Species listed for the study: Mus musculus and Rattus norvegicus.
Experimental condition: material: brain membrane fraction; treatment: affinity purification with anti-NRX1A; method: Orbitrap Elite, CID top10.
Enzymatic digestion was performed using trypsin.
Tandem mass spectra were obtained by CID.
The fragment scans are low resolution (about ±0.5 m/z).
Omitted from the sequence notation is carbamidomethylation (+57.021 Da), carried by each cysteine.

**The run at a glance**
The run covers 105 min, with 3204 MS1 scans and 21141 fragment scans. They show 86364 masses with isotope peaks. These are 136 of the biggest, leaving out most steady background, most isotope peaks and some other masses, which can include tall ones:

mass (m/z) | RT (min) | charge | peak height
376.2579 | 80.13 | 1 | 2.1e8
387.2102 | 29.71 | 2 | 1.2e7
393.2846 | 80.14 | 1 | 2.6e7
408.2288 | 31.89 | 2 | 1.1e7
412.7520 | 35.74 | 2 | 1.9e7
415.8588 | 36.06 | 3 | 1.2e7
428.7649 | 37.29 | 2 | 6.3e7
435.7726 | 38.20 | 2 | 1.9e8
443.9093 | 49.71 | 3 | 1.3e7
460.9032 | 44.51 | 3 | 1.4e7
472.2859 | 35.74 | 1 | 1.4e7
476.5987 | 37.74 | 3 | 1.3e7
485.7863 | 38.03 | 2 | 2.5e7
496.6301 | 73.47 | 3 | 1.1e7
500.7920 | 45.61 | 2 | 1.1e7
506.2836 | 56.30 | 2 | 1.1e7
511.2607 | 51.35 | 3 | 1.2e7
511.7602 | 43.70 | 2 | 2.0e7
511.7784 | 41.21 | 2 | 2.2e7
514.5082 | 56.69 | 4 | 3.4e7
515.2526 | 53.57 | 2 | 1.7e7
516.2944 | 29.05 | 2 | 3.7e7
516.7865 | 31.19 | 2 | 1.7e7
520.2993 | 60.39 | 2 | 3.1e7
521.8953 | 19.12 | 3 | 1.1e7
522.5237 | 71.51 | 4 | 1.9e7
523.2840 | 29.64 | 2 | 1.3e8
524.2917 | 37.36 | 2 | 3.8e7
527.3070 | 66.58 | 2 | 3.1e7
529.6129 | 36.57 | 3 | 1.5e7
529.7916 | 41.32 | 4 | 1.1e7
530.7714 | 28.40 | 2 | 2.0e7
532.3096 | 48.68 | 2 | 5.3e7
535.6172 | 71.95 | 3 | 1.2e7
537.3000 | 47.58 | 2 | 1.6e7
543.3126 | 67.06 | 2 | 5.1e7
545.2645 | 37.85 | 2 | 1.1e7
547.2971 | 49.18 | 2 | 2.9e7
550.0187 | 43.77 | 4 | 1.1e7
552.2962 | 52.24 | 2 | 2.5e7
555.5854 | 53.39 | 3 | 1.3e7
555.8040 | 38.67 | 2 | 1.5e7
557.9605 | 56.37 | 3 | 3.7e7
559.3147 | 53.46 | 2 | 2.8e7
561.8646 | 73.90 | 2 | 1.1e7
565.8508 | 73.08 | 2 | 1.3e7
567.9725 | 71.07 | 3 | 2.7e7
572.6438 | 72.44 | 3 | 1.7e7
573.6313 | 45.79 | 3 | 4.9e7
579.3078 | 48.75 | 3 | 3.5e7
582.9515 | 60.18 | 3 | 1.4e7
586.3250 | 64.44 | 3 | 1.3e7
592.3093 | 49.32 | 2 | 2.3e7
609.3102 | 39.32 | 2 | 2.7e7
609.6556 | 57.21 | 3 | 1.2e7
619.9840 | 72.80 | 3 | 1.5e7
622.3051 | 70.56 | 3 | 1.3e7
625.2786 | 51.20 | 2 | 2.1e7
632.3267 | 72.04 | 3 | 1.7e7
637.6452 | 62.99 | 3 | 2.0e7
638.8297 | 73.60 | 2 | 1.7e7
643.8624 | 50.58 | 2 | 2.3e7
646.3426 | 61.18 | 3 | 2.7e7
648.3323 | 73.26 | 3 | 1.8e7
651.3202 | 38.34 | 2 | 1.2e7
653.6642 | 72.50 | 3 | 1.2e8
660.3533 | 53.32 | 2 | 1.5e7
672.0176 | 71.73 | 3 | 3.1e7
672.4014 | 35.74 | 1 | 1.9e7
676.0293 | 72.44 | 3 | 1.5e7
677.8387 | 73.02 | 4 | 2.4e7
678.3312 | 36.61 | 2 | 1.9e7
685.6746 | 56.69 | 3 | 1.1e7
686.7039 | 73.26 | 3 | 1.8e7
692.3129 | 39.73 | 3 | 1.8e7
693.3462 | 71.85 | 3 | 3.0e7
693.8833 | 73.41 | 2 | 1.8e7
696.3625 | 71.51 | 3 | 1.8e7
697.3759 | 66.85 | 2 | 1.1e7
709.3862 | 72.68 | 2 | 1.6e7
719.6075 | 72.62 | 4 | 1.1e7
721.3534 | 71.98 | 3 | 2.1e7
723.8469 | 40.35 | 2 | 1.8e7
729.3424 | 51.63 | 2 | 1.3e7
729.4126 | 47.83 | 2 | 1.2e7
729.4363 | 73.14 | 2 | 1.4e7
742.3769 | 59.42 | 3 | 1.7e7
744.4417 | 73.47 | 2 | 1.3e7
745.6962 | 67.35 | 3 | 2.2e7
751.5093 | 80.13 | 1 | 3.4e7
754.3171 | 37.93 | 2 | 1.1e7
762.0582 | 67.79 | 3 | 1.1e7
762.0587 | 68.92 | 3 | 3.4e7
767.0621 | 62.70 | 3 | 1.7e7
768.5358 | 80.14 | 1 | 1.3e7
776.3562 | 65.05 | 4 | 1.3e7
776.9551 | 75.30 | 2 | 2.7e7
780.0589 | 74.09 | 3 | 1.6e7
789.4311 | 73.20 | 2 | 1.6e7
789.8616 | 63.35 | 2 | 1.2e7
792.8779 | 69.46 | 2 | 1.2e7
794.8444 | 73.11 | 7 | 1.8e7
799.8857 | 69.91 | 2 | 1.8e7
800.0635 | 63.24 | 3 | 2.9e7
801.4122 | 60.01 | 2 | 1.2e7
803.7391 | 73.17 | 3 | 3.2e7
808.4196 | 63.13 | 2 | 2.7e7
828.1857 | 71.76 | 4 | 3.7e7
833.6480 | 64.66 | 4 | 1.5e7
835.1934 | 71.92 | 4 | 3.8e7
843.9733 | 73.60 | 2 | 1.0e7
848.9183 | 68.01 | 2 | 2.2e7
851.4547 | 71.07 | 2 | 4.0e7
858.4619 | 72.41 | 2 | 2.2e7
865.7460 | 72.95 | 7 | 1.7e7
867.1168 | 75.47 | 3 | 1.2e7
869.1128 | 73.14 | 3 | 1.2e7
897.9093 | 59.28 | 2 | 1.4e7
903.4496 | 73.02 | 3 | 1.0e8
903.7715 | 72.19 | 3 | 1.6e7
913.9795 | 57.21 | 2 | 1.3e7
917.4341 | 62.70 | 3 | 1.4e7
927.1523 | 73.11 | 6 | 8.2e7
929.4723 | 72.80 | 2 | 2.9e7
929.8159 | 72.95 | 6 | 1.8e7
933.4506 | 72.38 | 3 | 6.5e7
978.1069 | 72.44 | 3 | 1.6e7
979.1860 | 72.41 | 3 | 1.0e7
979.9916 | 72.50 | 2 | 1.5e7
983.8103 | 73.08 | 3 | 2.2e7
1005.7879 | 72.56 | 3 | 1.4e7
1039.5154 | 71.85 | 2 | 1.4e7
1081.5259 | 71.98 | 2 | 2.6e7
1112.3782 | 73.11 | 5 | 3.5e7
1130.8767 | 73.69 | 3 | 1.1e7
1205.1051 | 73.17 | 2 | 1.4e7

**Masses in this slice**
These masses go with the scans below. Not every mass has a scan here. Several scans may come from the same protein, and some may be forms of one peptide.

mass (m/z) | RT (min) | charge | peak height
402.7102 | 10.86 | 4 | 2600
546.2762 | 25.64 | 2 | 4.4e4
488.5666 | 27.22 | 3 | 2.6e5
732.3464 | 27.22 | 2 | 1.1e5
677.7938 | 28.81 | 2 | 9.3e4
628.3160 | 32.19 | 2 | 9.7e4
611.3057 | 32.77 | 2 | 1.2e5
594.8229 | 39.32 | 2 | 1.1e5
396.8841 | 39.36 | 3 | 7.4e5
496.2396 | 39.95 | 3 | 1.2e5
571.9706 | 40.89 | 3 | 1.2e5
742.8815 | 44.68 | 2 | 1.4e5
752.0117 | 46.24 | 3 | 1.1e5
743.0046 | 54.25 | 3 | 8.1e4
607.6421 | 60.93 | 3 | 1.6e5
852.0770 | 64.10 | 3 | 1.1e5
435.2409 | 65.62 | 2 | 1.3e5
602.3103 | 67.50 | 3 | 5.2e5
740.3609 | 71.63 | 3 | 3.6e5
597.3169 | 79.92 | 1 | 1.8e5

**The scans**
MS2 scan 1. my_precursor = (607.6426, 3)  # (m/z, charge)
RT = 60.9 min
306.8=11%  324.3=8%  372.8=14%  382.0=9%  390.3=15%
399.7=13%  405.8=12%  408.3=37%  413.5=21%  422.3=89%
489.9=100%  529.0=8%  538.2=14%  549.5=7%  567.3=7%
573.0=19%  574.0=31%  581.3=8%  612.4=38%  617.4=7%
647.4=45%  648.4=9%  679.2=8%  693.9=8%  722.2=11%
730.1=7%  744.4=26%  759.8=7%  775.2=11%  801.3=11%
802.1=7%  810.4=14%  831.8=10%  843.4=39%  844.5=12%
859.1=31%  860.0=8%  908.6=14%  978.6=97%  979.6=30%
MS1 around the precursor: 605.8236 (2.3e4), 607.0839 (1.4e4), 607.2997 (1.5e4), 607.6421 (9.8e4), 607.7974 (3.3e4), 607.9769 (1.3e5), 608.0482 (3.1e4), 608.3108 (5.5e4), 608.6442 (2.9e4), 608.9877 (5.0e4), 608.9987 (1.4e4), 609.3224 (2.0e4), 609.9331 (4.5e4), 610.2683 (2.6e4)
Proposed sequence: AHLFM[Oxidation]QVPAYPEVFR
Posterior probability: 90%
Source protein: Pleckstrin homology domain-containing family A member 6 (Plekha6, Q7TQG1)
Annotation: 324.3 -> y(5)^2 | 372.8 -> b(6)^2 | 405.8 -> y(6)^2 | 413.5 -> b(7)-H2O^2 | 422.3 -> b(7)^2 | 489.9 -> y(8)^2 | 647.4 -> y(5) | 648.4 -> y(5) iso1 | 744.4 -> b(6) | 810.4 -> y(6) | 843.4 -> b(7) | 844.5 -> b(7) iso1 | 978.6 -> y(8) | 979.6 -> y(8) iso1

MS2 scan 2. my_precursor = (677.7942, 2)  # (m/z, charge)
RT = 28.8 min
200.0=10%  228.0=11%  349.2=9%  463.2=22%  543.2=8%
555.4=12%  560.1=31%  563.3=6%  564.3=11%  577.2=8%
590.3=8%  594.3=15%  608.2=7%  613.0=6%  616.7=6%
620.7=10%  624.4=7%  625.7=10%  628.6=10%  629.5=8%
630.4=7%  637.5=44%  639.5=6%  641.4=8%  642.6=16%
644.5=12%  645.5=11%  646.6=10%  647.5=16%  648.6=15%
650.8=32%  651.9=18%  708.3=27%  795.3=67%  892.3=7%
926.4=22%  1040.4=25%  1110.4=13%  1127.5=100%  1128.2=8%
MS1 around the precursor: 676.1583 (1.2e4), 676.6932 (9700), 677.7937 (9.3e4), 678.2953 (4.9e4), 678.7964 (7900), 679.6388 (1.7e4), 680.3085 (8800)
Proposed sequence: NISNMSNMNSSR
Posterior probability: 99%
Source protein: Glutamate receptor ionotropic, NMDA 2A (Grin2a, P35436)
Annotation: 200.0 -> a(2) | 228.0 -> b(2) | 349.2 -> y(3) | 463.2 -> y(4) | 543.2 -> b(5)-NH3 | 555.4 -> y(10)-H2O^2 | 560.1 -> b(5) | 564.3 -> y(10)^2 | 577.2 -> y(5)-NH3 | 594.3 -> y(5) | 620.7 -> y(11)^2 | 708.3 -> y(6) | 795.3 -> y(7) | 892.3 -> b(8) | 926.4 -> y(8) | 1040.4 -> y(9) | 1110.4 -> y(10)-NH3 | 1127.5 -> y(10)

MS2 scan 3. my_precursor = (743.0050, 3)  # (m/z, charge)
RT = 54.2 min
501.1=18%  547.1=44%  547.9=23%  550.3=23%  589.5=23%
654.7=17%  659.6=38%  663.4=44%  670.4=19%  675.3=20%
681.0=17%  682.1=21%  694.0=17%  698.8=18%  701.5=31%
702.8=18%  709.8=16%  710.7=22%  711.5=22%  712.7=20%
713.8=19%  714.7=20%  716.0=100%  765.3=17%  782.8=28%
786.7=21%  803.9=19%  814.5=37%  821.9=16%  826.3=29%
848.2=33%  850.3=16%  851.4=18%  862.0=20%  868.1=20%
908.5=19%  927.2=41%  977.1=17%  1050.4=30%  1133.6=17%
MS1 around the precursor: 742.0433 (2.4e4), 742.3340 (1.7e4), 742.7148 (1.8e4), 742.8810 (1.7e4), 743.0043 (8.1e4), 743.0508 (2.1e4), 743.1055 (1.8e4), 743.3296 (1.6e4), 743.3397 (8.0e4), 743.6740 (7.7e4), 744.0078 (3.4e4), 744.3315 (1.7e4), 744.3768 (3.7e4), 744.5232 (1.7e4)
Proposed sequence: EEAYQQDWSQNNALQFQK
Posterior probability: 90%
Source protein: Glutamate receptor ionotropic, NMDA 2A (Grin2a, P35436)
Annotation: 550.3 -> y(4) | 589.5 -> y(10)^2 | 663.4 -> y(5) | 782.8 -> b(13)^2 | 803.9 -> y(13)^2 | 848.2 -> y(7) | 868.1 -> y(14)^2 | 977.1 -> b(16)^2 | 1050.4 -> b(8)

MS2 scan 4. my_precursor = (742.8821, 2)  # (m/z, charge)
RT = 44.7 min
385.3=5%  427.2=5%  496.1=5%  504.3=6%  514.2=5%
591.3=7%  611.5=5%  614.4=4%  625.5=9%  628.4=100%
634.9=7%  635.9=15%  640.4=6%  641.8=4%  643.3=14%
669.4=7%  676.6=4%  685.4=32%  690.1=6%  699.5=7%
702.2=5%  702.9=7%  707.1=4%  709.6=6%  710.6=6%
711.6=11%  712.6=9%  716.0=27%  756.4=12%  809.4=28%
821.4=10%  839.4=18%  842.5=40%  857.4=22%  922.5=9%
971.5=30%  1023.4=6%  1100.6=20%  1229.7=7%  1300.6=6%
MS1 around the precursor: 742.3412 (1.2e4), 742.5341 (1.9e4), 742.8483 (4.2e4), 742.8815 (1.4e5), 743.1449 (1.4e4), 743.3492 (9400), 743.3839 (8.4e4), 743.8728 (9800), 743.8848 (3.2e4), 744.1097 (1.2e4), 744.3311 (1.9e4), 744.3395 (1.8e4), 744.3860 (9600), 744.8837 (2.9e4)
Proposed sequence: SPAEEELTPSAVVR
Posterior probability: 50%
Alternative assignments: SPAEEEITPSAVVR (50%)
Mass alone cannot separate the I and L versions.
Source protein: Pleckstrin homology domain-containing family A member 6 (Plekha6, Q7TQG1)
Annotation under the best match: 385.3 -> b(4) | 496.1 -> b(5)-H2O | 514.2 -> b(5) | 611.5 -> y(6)-NH3 | 628.4 -> y(6) | 641.8 -> y(12)-H2O^2 | 643.3 -> b(6) | 699.5 -> y(13)^2 | 756.4 -> b(7) | 839.4 -> b(8)-H2O | 842.5 -> y(8) | 857.4 -> b(8) | 971.5 -> y(9) | 1023.4 -> b(10)-H2O | 1100.6 -> y(10) | 1229.7 -> y(11) | 1300.6 -> y(12)

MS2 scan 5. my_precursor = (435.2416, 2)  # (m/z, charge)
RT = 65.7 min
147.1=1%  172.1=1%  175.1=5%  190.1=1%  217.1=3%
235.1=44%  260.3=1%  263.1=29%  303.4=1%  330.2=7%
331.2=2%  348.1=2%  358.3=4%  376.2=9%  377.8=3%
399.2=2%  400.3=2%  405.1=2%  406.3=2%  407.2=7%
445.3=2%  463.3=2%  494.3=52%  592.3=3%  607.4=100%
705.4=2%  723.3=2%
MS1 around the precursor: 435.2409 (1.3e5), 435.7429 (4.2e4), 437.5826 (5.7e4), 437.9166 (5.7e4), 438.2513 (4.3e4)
Proposed sequence: DFISFIK
Posterior probability: 99%
Source protein: Glutamate receptor ionotropic, NMDA 2A (Grin2a, P35436)
Annotation: 147.1 -> y(1) | 235.1 -> a(2) | 263.1 -> b(2) | 358.3 -> b(3)-H2O | 376.2 -> b(3) | 377.8 -> y(6)^2 | 407.2 -> y(3) | 494.3 -> y(4) | 592.3 -> b(5)-H2O | 607.4 -> y(5) | 723.3 -> b(6)

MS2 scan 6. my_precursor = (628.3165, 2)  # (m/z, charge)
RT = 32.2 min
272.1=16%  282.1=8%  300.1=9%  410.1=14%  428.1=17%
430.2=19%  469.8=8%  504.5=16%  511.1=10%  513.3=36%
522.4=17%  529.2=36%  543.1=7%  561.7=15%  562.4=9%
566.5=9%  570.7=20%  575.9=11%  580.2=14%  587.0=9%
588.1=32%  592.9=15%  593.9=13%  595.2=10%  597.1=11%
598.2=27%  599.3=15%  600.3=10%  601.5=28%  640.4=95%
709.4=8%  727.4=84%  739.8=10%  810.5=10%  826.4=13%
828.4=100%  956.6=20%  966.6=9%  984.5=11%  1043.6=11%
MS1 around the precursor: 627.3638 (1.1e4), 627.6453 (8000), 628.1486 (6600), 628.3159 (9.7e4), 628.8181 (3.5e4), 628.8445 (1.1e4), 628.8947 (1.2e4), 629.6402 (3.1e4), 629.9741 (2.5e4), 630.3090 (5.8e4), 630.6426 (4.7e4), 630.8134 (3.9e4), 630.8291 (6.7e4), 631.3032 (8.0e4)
Proposed sequence: DPSQTSPLGTPR
Posterior probability: 99%
Source protein: Pleckstrin homology domain-containing family A member 6 (Plekha6, Q7TQG1)
Annotation: 272.1 -> a(3) or y(2) | 282.1 -> b(3)-H2O | 300.1 -> b(3) | 410.1 -> b(4)-H2O | 428.1 -> b(4) | 430.2 -> y(4) | 511.1 -> b(5)-H2O | 513.3 -> y(10)-H2O^2 | 522.4 -> y(10)^2 | 529.2 -> b(5) | 598.2 -> b(6)-H2O | 640.4 -> y(6) | 709.4 -> y(7)-H2O | 727.4 -> y(7) | 810.5 -> y(8)-H2O | 826.4 -> b(8) | 828.4 -> y(8) | 956.6 -> y(9) | 984.5 -> b(10) | 1043.6 -> y(10)

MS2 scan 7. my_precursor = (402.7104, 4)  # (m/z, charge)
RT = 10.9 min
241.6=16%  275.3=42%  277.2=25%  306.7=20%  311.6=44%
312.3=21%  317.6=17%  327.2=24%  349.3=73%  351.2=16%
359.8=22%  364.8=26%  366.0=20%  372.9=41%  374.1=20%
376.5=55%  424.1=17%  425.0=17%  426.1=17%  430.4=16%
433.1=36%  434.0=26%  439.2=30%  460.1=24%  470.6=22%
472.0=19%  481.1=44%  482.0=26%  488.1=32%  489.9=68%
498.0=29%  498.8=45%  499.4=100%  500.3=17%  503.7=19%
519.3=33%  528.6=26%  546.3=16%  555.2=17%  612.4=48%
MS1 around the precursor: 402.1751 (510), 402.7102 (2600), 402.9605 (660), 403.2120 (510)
Proposed sequence: RTHSAGTSPTISHQK
Posterior probability: 90%
Source protein: Insulin receptor substrate 1 (Irs1, P35569)
Annotation: 275.3 -> y(2) | 277.2 -> b(5)^2 | 376.5 -> y(11)^3 | 488.1 -> b(14)^3 | 498.8 -> b(10)^2 | 499.4 -> y(4) | 500.3 -> y(4) iso1 | 528.6 -> y(10)^2 | 612.4 -> y(5)

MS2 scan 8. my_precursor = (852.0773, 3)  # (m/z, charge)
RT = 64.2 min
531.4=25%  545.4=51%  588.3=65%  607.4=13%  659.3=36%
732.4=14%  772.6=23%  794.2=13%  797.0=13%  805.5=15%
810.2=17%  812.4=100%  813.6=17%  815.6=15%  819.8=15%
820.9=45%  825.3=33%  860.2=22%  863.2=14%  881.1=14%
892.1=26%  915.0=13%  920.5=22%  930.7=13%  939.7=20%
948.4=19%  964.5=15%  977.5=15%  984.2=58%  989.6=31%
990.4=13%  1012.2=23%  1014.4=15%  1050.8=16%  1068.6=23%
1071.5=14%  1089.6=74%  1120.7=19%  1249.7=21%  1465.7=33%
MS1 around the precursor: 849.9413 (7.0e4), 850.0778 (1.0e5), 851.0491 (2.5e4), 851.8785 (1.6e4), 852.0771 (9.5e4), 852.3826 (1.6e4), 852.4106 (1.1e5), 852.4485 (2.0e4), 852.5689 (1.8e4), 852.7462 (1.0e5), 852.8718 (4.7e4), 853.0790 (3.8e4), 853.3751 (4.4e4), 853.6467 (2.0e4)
Proposed sequence: SPGEYVNIEFGSGQPGYLAGPATSR
Posterior probability: 90%
Source protein: Insulin receptor substrate 1 (Irs1, P35569)
Annotation: 531.4 -> y(5) | 545.4 -> y(11)^2 | 588.3 -> y(6) | 659.3 -> y(7) | 772.6 -> y(8) | 892.1 -> b(17)^2 | 939.7 -> b(18)-H2O^2 | 948.4 -> b(18)^2 | 984.2 -> b(19)^2 | 989.6 -> b(9) | 990.4 -> b(9) iso1 | 1071.5 -> y(11)-H2O | 1089.6 -> y(11) | 1465.7 -> b(14)

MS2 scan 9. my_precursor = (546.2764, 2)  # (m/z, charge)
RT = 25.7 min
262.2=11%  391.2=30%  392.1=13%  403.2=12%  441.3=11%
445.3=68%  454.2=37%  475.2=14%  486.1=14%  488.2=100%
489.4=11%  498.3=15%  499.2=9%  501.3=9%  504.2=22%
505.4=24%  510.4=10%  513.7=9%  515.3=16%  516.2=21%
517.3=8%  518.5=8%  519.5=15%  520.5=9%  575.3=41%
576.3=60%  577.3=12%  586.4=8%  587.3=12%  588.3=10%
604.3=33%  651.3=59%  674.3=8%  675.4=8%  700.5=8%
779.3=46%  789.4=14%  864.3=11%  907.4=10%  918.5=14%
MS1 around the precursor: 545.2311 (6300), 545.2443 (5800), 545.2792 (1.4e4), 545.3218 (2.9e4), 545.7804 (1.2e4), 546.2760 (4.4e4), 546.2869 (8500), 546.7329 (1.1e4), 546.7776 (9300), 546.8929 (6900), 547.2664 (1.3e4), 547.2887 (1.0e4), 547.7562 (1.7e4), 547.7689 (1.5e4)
Proposed sequence: ALQQYPSER
Posterior probability: 99%
Source protein: Tripartite motif-containing 9 (Trim9, A0A6I8MWZ7)
Annotation: 391.2 -> y(3) | 441.3 -> b(4) | 454.2 -> y(7)^2 | 488.2 -> y(4) | 586.4 -> b(5)-H2O | 587.3 -> b(5)-NH3 | 604.3 -> b(5) | 651.3 -> y(5) | 779.3 -> y(6) | 907.4 -> y(7)

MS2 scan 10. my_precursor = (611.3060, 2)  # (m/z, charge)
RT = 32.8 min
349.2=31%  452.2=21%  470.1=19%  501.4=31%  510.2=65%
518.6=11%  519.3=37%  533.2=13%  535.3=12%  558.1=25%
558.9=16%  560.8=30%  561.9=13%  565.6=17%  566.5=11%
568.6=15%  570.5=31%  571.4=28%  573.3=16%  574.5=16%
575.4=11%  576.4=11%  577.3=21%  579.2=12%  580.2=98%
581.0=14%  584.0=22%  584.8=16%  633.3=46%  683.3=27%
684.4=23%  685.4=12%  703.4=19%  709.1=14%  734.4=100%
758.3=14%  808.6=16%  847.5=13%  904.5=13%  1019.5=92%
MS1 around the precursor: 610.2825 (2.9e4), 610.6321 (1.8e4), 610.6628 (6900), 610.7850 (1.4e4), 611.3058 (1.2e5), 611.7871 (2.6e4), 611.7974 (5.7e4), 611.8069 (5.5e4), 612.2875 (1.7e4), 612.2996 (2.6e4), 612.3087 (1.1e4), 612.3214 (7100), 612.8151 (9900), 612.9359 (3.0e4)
Proposed sequence: TTN[Deamidated]GLTNGLSSR
Posterior probability: 99%
Source protein: Pleckstrin homology domain-containing family A member 6 (Plekha6, Q7TQG1)
Annotation: 349.2 -> y(3) | 510.2 -> y(10)^2 | 519.3 -> y(5) | 560.8 -> y(11)^2 | 633.3 -> y(6) | 703.4 -> b(7) | 734.4 -> y(7) | 847.5 -> y(8) | 904.5 -> y(9) | 1019.5 -> y(10)

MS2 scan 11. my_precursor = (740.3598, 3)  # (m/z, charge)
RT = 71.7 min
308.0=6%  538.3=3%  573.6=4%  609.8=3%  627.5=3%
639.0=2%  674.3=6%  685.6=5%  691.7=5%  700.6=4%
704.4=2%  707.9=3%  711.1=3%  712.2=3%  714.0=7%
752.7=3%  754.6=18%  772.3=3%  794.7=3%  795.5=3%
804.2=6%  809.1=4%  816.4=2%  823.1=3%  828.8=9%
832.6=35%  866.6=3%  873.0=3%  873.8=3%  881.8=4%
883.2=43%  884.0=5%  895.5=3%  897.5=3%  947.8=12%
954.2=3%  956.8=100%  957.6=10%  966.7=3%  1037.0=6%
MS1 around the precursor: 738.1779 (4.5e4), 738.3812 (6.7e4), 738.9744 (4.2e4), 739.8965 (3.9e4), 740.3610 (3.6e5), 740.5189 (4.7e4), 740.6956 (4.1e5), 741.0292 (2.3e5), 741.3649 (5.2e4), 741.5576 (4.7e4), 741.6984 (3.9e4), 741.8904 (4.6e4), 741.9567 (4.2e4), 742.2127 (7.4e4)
Proposed sequence: FCFTGVCSDRPGLLFSISR
Posterior probability: 90%
Source protein: Glutamate receptor ionotropic, NMDA 2A (Grin2a, P35436)
Annotation: 308.0 -> b(2) | 573.6 -> y(10)^2 | 704.4 -> y(6)-H2O | 712.2 -> b(6) | 754.6 -> y(13)^2 | 804.2 -> y(14)^2 | 832.6 -> y(15)^2 | 883.2 -> y(16)^2 | 947.8 -> y(17)-H2O^2 | 956.8 -> y(17)^2

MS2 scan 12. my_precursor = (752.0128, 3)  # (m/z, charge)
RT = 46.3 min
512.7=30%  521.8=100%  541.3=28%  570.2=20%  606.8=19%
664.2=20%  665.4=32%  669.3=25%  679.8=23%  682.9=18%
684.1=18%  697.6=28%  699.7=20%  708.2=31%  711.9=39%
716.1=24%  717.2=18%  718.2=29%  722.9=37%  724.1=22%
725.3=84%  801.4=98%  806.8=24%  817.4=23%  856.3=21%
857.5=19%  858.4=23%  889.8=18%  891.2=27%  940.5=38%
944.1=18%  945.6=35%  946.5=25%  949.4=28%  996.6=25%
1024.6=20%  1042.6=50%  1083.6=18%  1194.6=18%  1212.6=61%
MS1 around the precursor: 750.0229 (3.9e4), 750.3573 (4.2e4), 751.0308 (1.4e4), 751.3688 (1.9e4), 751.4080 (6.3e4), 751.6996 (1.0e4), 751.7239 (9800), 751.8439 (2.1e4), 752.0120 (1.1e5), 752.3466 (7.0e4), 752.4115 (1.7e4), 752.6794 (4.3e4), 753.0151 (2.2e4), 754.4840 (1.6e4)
Proposed sequence: AN[Deamidated]GLPSGPETASEPGSPYPDGPR
Posterior probability: 85%
Alternative assignments: anything else (15%)
Source protein: Pleckstrin homology domain-containing family A member 6 (Plekha6, Q7TQG1)
Annotation: 521.8 -> y(10)^2 | 541.3 -> y(5) or b(6) | 606.8 -> b(13)^2 | 665.4 -> y(13)^2 | 684.1 -> b(15)^2 | 716.1 -> y(14)^2 | 801.4 -> y(7) | 945.6 -> y(9) | 946.5 -> y(9) iso1 | 949.4 -> y(19)^2 | 996.6 -> b(11) | 1024.6 -> y(10)-H2O | 1042.6 -> y(10) | 1083.6 -> b(12) | 1194.6 -> b(13)-H2O | 1212.6 -> b(13)

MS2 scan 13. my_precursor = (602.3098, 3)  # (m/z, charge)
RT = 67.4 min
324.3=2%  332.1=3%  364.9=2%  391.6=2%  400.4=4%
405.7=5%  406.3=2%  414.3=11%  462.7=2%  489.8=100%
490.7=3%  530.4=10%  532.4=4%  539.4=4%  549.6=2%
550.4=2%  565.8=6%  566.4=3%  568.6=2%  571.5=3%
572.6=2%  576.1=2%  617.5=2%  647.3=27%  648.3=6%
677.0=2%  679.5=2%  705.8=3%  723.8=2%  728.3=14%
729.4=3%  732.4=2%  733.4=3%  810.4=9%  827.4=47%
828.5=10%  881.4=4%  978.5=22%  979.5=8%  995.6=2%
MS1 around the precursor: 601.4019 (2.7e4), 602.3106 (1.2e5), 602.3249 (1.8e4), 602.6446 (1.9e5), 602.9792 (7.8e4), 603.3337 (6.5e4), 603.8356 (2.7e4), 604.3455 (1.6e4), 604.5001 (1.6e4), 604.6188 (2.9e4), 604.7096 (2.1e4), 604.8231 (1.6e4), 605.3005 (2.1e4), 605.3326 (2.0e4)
Compared with scan 1, the neutral mass is about 16.00 Da lighter. Shared peaks include that scan's y(5), y(5)^2, y(6), y(8) and y(8)^2. Moved by the same mass, divided by the ion's charge: that scan's b(6) to 728.3, b(6)^2 to 364.9, b(7) to 827.4, b(7)^2 to 414.3.
Proposed sequence: AHLFMQVPAYPEVFR
Posterior probability: 90%
Source protein: Pleckstrin homology domain-containing family A member 6 (Plekha6, Q7TQG1)
Annotation: 324.3 -> y(5)^2 | 364.9 -> b(6)^2 | 414.3 -> b(7)^2 | 489.8 -> y(8)^2 | 530.4 -> y(9)-H2O^2 | 539.4 -> y(9)^2 | 550.4 -> y(4) | 647.3 -> y(5) | 648.3 -> y(5) iso1 | 728.3 -> b(6) | 729.4 -> b(6) iso1 | 810.4 -> y(6) | 827.4 -> b(7) | 828.5 -> b(7) iso1 | 881.4 -> y(7) | 978.5 -> y(8) | 979.5 -> y(8) iso1 | 995.6 -> b(9)

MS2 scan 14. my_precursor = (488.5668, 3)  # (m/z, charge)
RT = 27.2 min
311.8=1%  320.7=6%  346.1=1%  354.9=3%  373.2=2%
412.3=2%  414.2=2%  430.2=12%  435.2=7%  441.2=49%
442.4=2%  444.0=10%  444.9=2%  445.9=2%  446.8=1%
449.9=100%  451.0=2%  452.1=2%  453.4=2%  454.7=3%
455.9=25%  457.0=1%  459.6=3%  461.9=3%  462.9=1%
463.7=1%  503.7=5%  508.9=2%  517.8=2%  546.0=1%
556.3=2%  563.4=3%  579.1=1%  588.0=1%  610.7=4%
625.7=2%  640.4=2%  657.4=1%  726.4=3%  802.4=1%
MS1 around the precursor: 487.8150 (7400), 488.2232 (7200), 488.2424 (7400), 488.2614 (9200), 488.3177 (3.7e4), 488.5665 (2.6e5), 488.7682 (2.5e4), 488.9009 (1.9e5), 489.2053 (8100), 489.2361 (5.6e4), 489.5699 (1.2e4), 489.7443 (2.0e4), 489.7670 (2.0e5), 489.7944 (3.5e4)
Proposed sequence: KDPSQTS[Phospho]PLGTPR
Posterior probability: 95%
Source protein: Pleckstrin homology domain-containing family A member 6 (Plekha6, Q7TQG1)
Annotation: 430.2 -> y(4) | 454.7 -> y(8)^2 | 455.9 -> p-H3PO4^3 | 517.8 -> b(9)^2 | 556.3 -> b(5) | 726.4 -> b(7)-H3PO4

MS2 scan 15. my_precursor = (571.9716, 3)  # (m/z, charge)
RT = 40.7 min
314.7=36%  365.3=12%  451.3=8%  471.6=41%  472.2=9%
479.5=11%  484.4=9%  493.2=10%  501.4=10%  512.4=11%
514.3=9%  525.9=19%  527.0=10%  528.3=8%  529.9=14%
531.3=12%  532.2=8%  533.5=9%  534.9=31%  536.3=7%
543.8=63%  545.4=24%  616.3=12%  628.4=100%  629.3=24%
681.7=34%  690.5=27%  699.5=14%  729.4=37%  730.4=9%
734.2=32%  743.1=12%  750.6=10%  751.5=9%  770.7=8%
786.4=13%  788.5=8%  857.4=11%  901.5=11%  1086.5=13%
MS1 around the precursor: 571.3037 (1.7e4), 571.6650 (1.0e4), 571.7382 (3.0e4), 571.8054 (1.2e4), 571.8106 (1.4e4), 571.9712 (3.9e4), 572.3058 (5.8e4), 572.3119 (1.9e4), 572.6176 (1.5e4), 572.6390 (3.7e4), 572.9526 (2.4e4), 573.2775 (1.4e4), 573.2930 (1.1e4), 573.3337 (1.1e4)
Proposed sequence: TKSPAEEELTPSAVVR
Posterior probability: 45%
Alternative assignments: TKSPAEEEITPSAVVR (45%)
Mass alone cannot separate the I and L versions.
Source protein: Pleckstrin homology domain-containing family A member 6 (Plekha6, Q7TQG1)
Annotation under the best match: 314.7 -> y(6)^2 | 365.3 -> y(7)^2 | 484.4 -> b(9)-H2O^2 | 493.2 -> b(9)^2 | 514.3 -> y(5)-NH3 | 531.3 -> y(5) | 534.9 -> b(10)-H2O^2 | 543.8 -> b(10)^2 | 628.4 -> y(6) | 629.3 -> y(6) iso1 | 690.5 -> y(13)-H2O^2 | 699.5 -> y(13)^2 | 729.4 -> y(7) | 730.4 -> y(7) iso1 | 743.1 -> y(14)^2 | 770.7 -> b(15)^2 | 1086.5 -> b(10)

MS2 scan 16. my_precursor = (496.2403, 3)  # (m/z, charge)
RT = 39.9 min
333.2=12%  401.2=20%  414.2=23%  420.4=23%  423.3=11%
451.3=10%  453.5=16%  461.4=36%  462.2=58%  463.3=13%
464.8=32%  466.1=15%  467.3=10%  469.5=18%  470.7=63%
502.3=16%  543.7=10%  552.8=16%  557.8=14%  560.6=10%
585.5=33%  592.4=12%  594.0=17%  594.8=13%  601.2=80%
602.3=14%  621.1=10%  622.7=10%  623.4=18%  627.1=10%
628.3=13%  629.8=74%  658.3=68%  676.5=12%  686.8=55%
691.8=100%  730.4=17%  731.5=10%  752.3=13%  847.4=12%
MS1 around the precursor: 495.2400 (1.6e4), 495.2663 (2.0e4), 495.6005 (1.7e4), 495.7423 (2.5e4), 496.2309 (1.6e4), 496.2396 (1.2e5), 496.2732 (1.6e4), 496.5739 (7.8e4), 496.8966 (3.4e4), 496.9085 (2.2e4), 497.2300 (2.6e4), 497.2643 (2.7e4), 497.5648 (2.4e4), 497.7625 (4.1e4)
Proposed sequence: NGGGPTYQLHEWK
Posterior probability: 99%
Source protein: Pleckstrin homology domain-containing family A member 6 (Plekha6, Q7TQG1)
Annotation: 333.2 -> y(2) | 462.2 -> y(3) | 463.3 -> y(3) iso1 | 502.3 -> y(7)^2 | 552.8 -> y(8)^2 | 601.2 -> y(9)^2 | 629.8 -> y(10)^2 | 658.3 -> y(11)^2 | 686.8 -> y(12)^2

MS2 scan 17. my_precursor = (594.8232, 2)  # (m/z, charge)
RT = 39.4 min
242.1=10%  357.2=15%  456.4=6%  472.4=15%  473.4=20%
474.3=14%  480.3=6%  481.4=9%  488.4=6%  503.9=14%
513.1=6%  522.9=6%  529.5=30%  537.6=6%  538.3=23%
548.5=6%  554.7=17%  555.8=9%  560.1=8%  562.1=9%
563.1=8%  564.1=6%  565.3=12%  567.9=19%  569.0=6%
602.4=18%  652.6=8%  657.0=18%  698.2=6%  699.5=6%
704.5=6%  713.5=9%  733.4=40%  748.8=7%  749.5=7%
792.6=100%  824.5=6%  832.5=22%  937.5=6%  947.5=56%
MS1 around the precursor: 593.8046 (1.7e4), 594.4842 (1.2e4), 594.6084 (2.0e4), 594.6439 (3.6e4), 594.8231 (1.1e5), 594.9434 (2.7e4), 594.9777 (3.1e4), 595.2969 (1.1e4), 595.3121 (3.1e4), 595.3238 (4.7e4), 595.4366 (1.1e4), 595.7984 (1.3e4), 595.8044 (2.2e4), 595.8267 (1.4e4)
Proposed sequence: IQDVMEGLRK
Posterior probability: 99%
Source protein: Pleckstrin homology domain-containing family A member 6 (Plekha6, Q7TQG1)
Annotation: 242.1 -> b(2) | 357.2 -> b(3) | 473.4 -> y(4) | 529.5 -> y(9)-H2O^2 | 538.3 -> y(9)^2 | 602.4 -> y(5) | 733.4 -> y(6) | 832.5 -> y(7) | 947.5 -> y(8)

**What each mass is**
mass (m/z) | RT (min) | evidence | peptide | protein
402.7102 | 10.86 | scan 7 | RTHSAGTSPTISHQK | Irs1
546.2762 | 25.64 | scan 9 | ALQQYPSER | Trim9
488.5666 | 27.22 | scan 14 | KDPSQTS[Phospho]PLGTPR | Plekha6
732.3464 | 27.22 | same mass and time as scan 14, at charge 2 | KDPSQTS[Phospho]PLGTPR | Plekha6
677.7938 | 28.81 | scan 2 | NISNMSNMNSSR | Grin2a
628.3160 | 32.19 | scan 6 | DPSQTSPLGTPR | Plekha6
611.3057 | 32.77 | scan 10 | TTN[Deamidated]GLTNGLSSR | Plekha6
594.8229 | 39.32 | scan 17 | IQDVMEGLRK | Plekha6
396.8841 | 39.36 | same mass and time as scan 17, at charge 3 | IQDVMEGLRK | Plekha6
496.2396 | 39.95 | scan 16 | NGGGPTYQLHEWK | Plekha6
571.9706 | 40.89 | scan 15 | TKSPAEEELTPSAVVR (I or L uncertain) | Plekha6
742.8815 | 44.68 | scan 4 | SPAEEELTPSAVVR (I or L uncertain) | Plekha6
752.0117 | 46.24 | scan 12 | AN[Deamidated]GLPSGPETASEPGSPYPDGPR | Plekha6
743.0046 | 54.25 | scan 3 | EEAYQQDWSQNNALQFQK | Grin2a
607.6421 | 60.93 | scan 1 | AHLFM[Oxidation]QVPAYPEVFR | Plekha6
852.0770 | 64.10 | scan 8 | SPGEYVNIEFGSGQPGYLAGPATSR | Irs1
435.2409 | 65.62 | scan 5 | DFISFIK | Grin2a
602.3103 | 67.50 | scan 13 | AHLFMQVPAYPEVFR | Plekha6
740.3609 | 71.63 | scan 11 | FCFTGVCSDRPGLLFSISR | Grin2a
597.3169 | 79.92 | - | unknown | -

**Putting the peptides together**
- Scans 1, 4, 6, 10, 12, 13, 14, 15, 16 and 17: 9 peptides of Pleckstrin homology domain-containing family A member 6 (Plekha6, Q7TQG1). These scans cover residues 236-258, 398-410, 577-591, 729-738, 858-870, 899-914 and 916-927 of its 1173 residues.
- Scans 2, 3, 5 and 11: 4 peptides of Glutamate receptor ionotropic, NMDA 2A (Grin2a, P35436). These scans cover residues 182-188, 847-865, 903-914 and 1264-1281 of its 1464 residues.
- Scans 7 and 8: 2 peptides of Insulin receptor substrate 1 (Irs1, P35569). These scans cover residues 519-533 and 887-911 of its 1233 residues.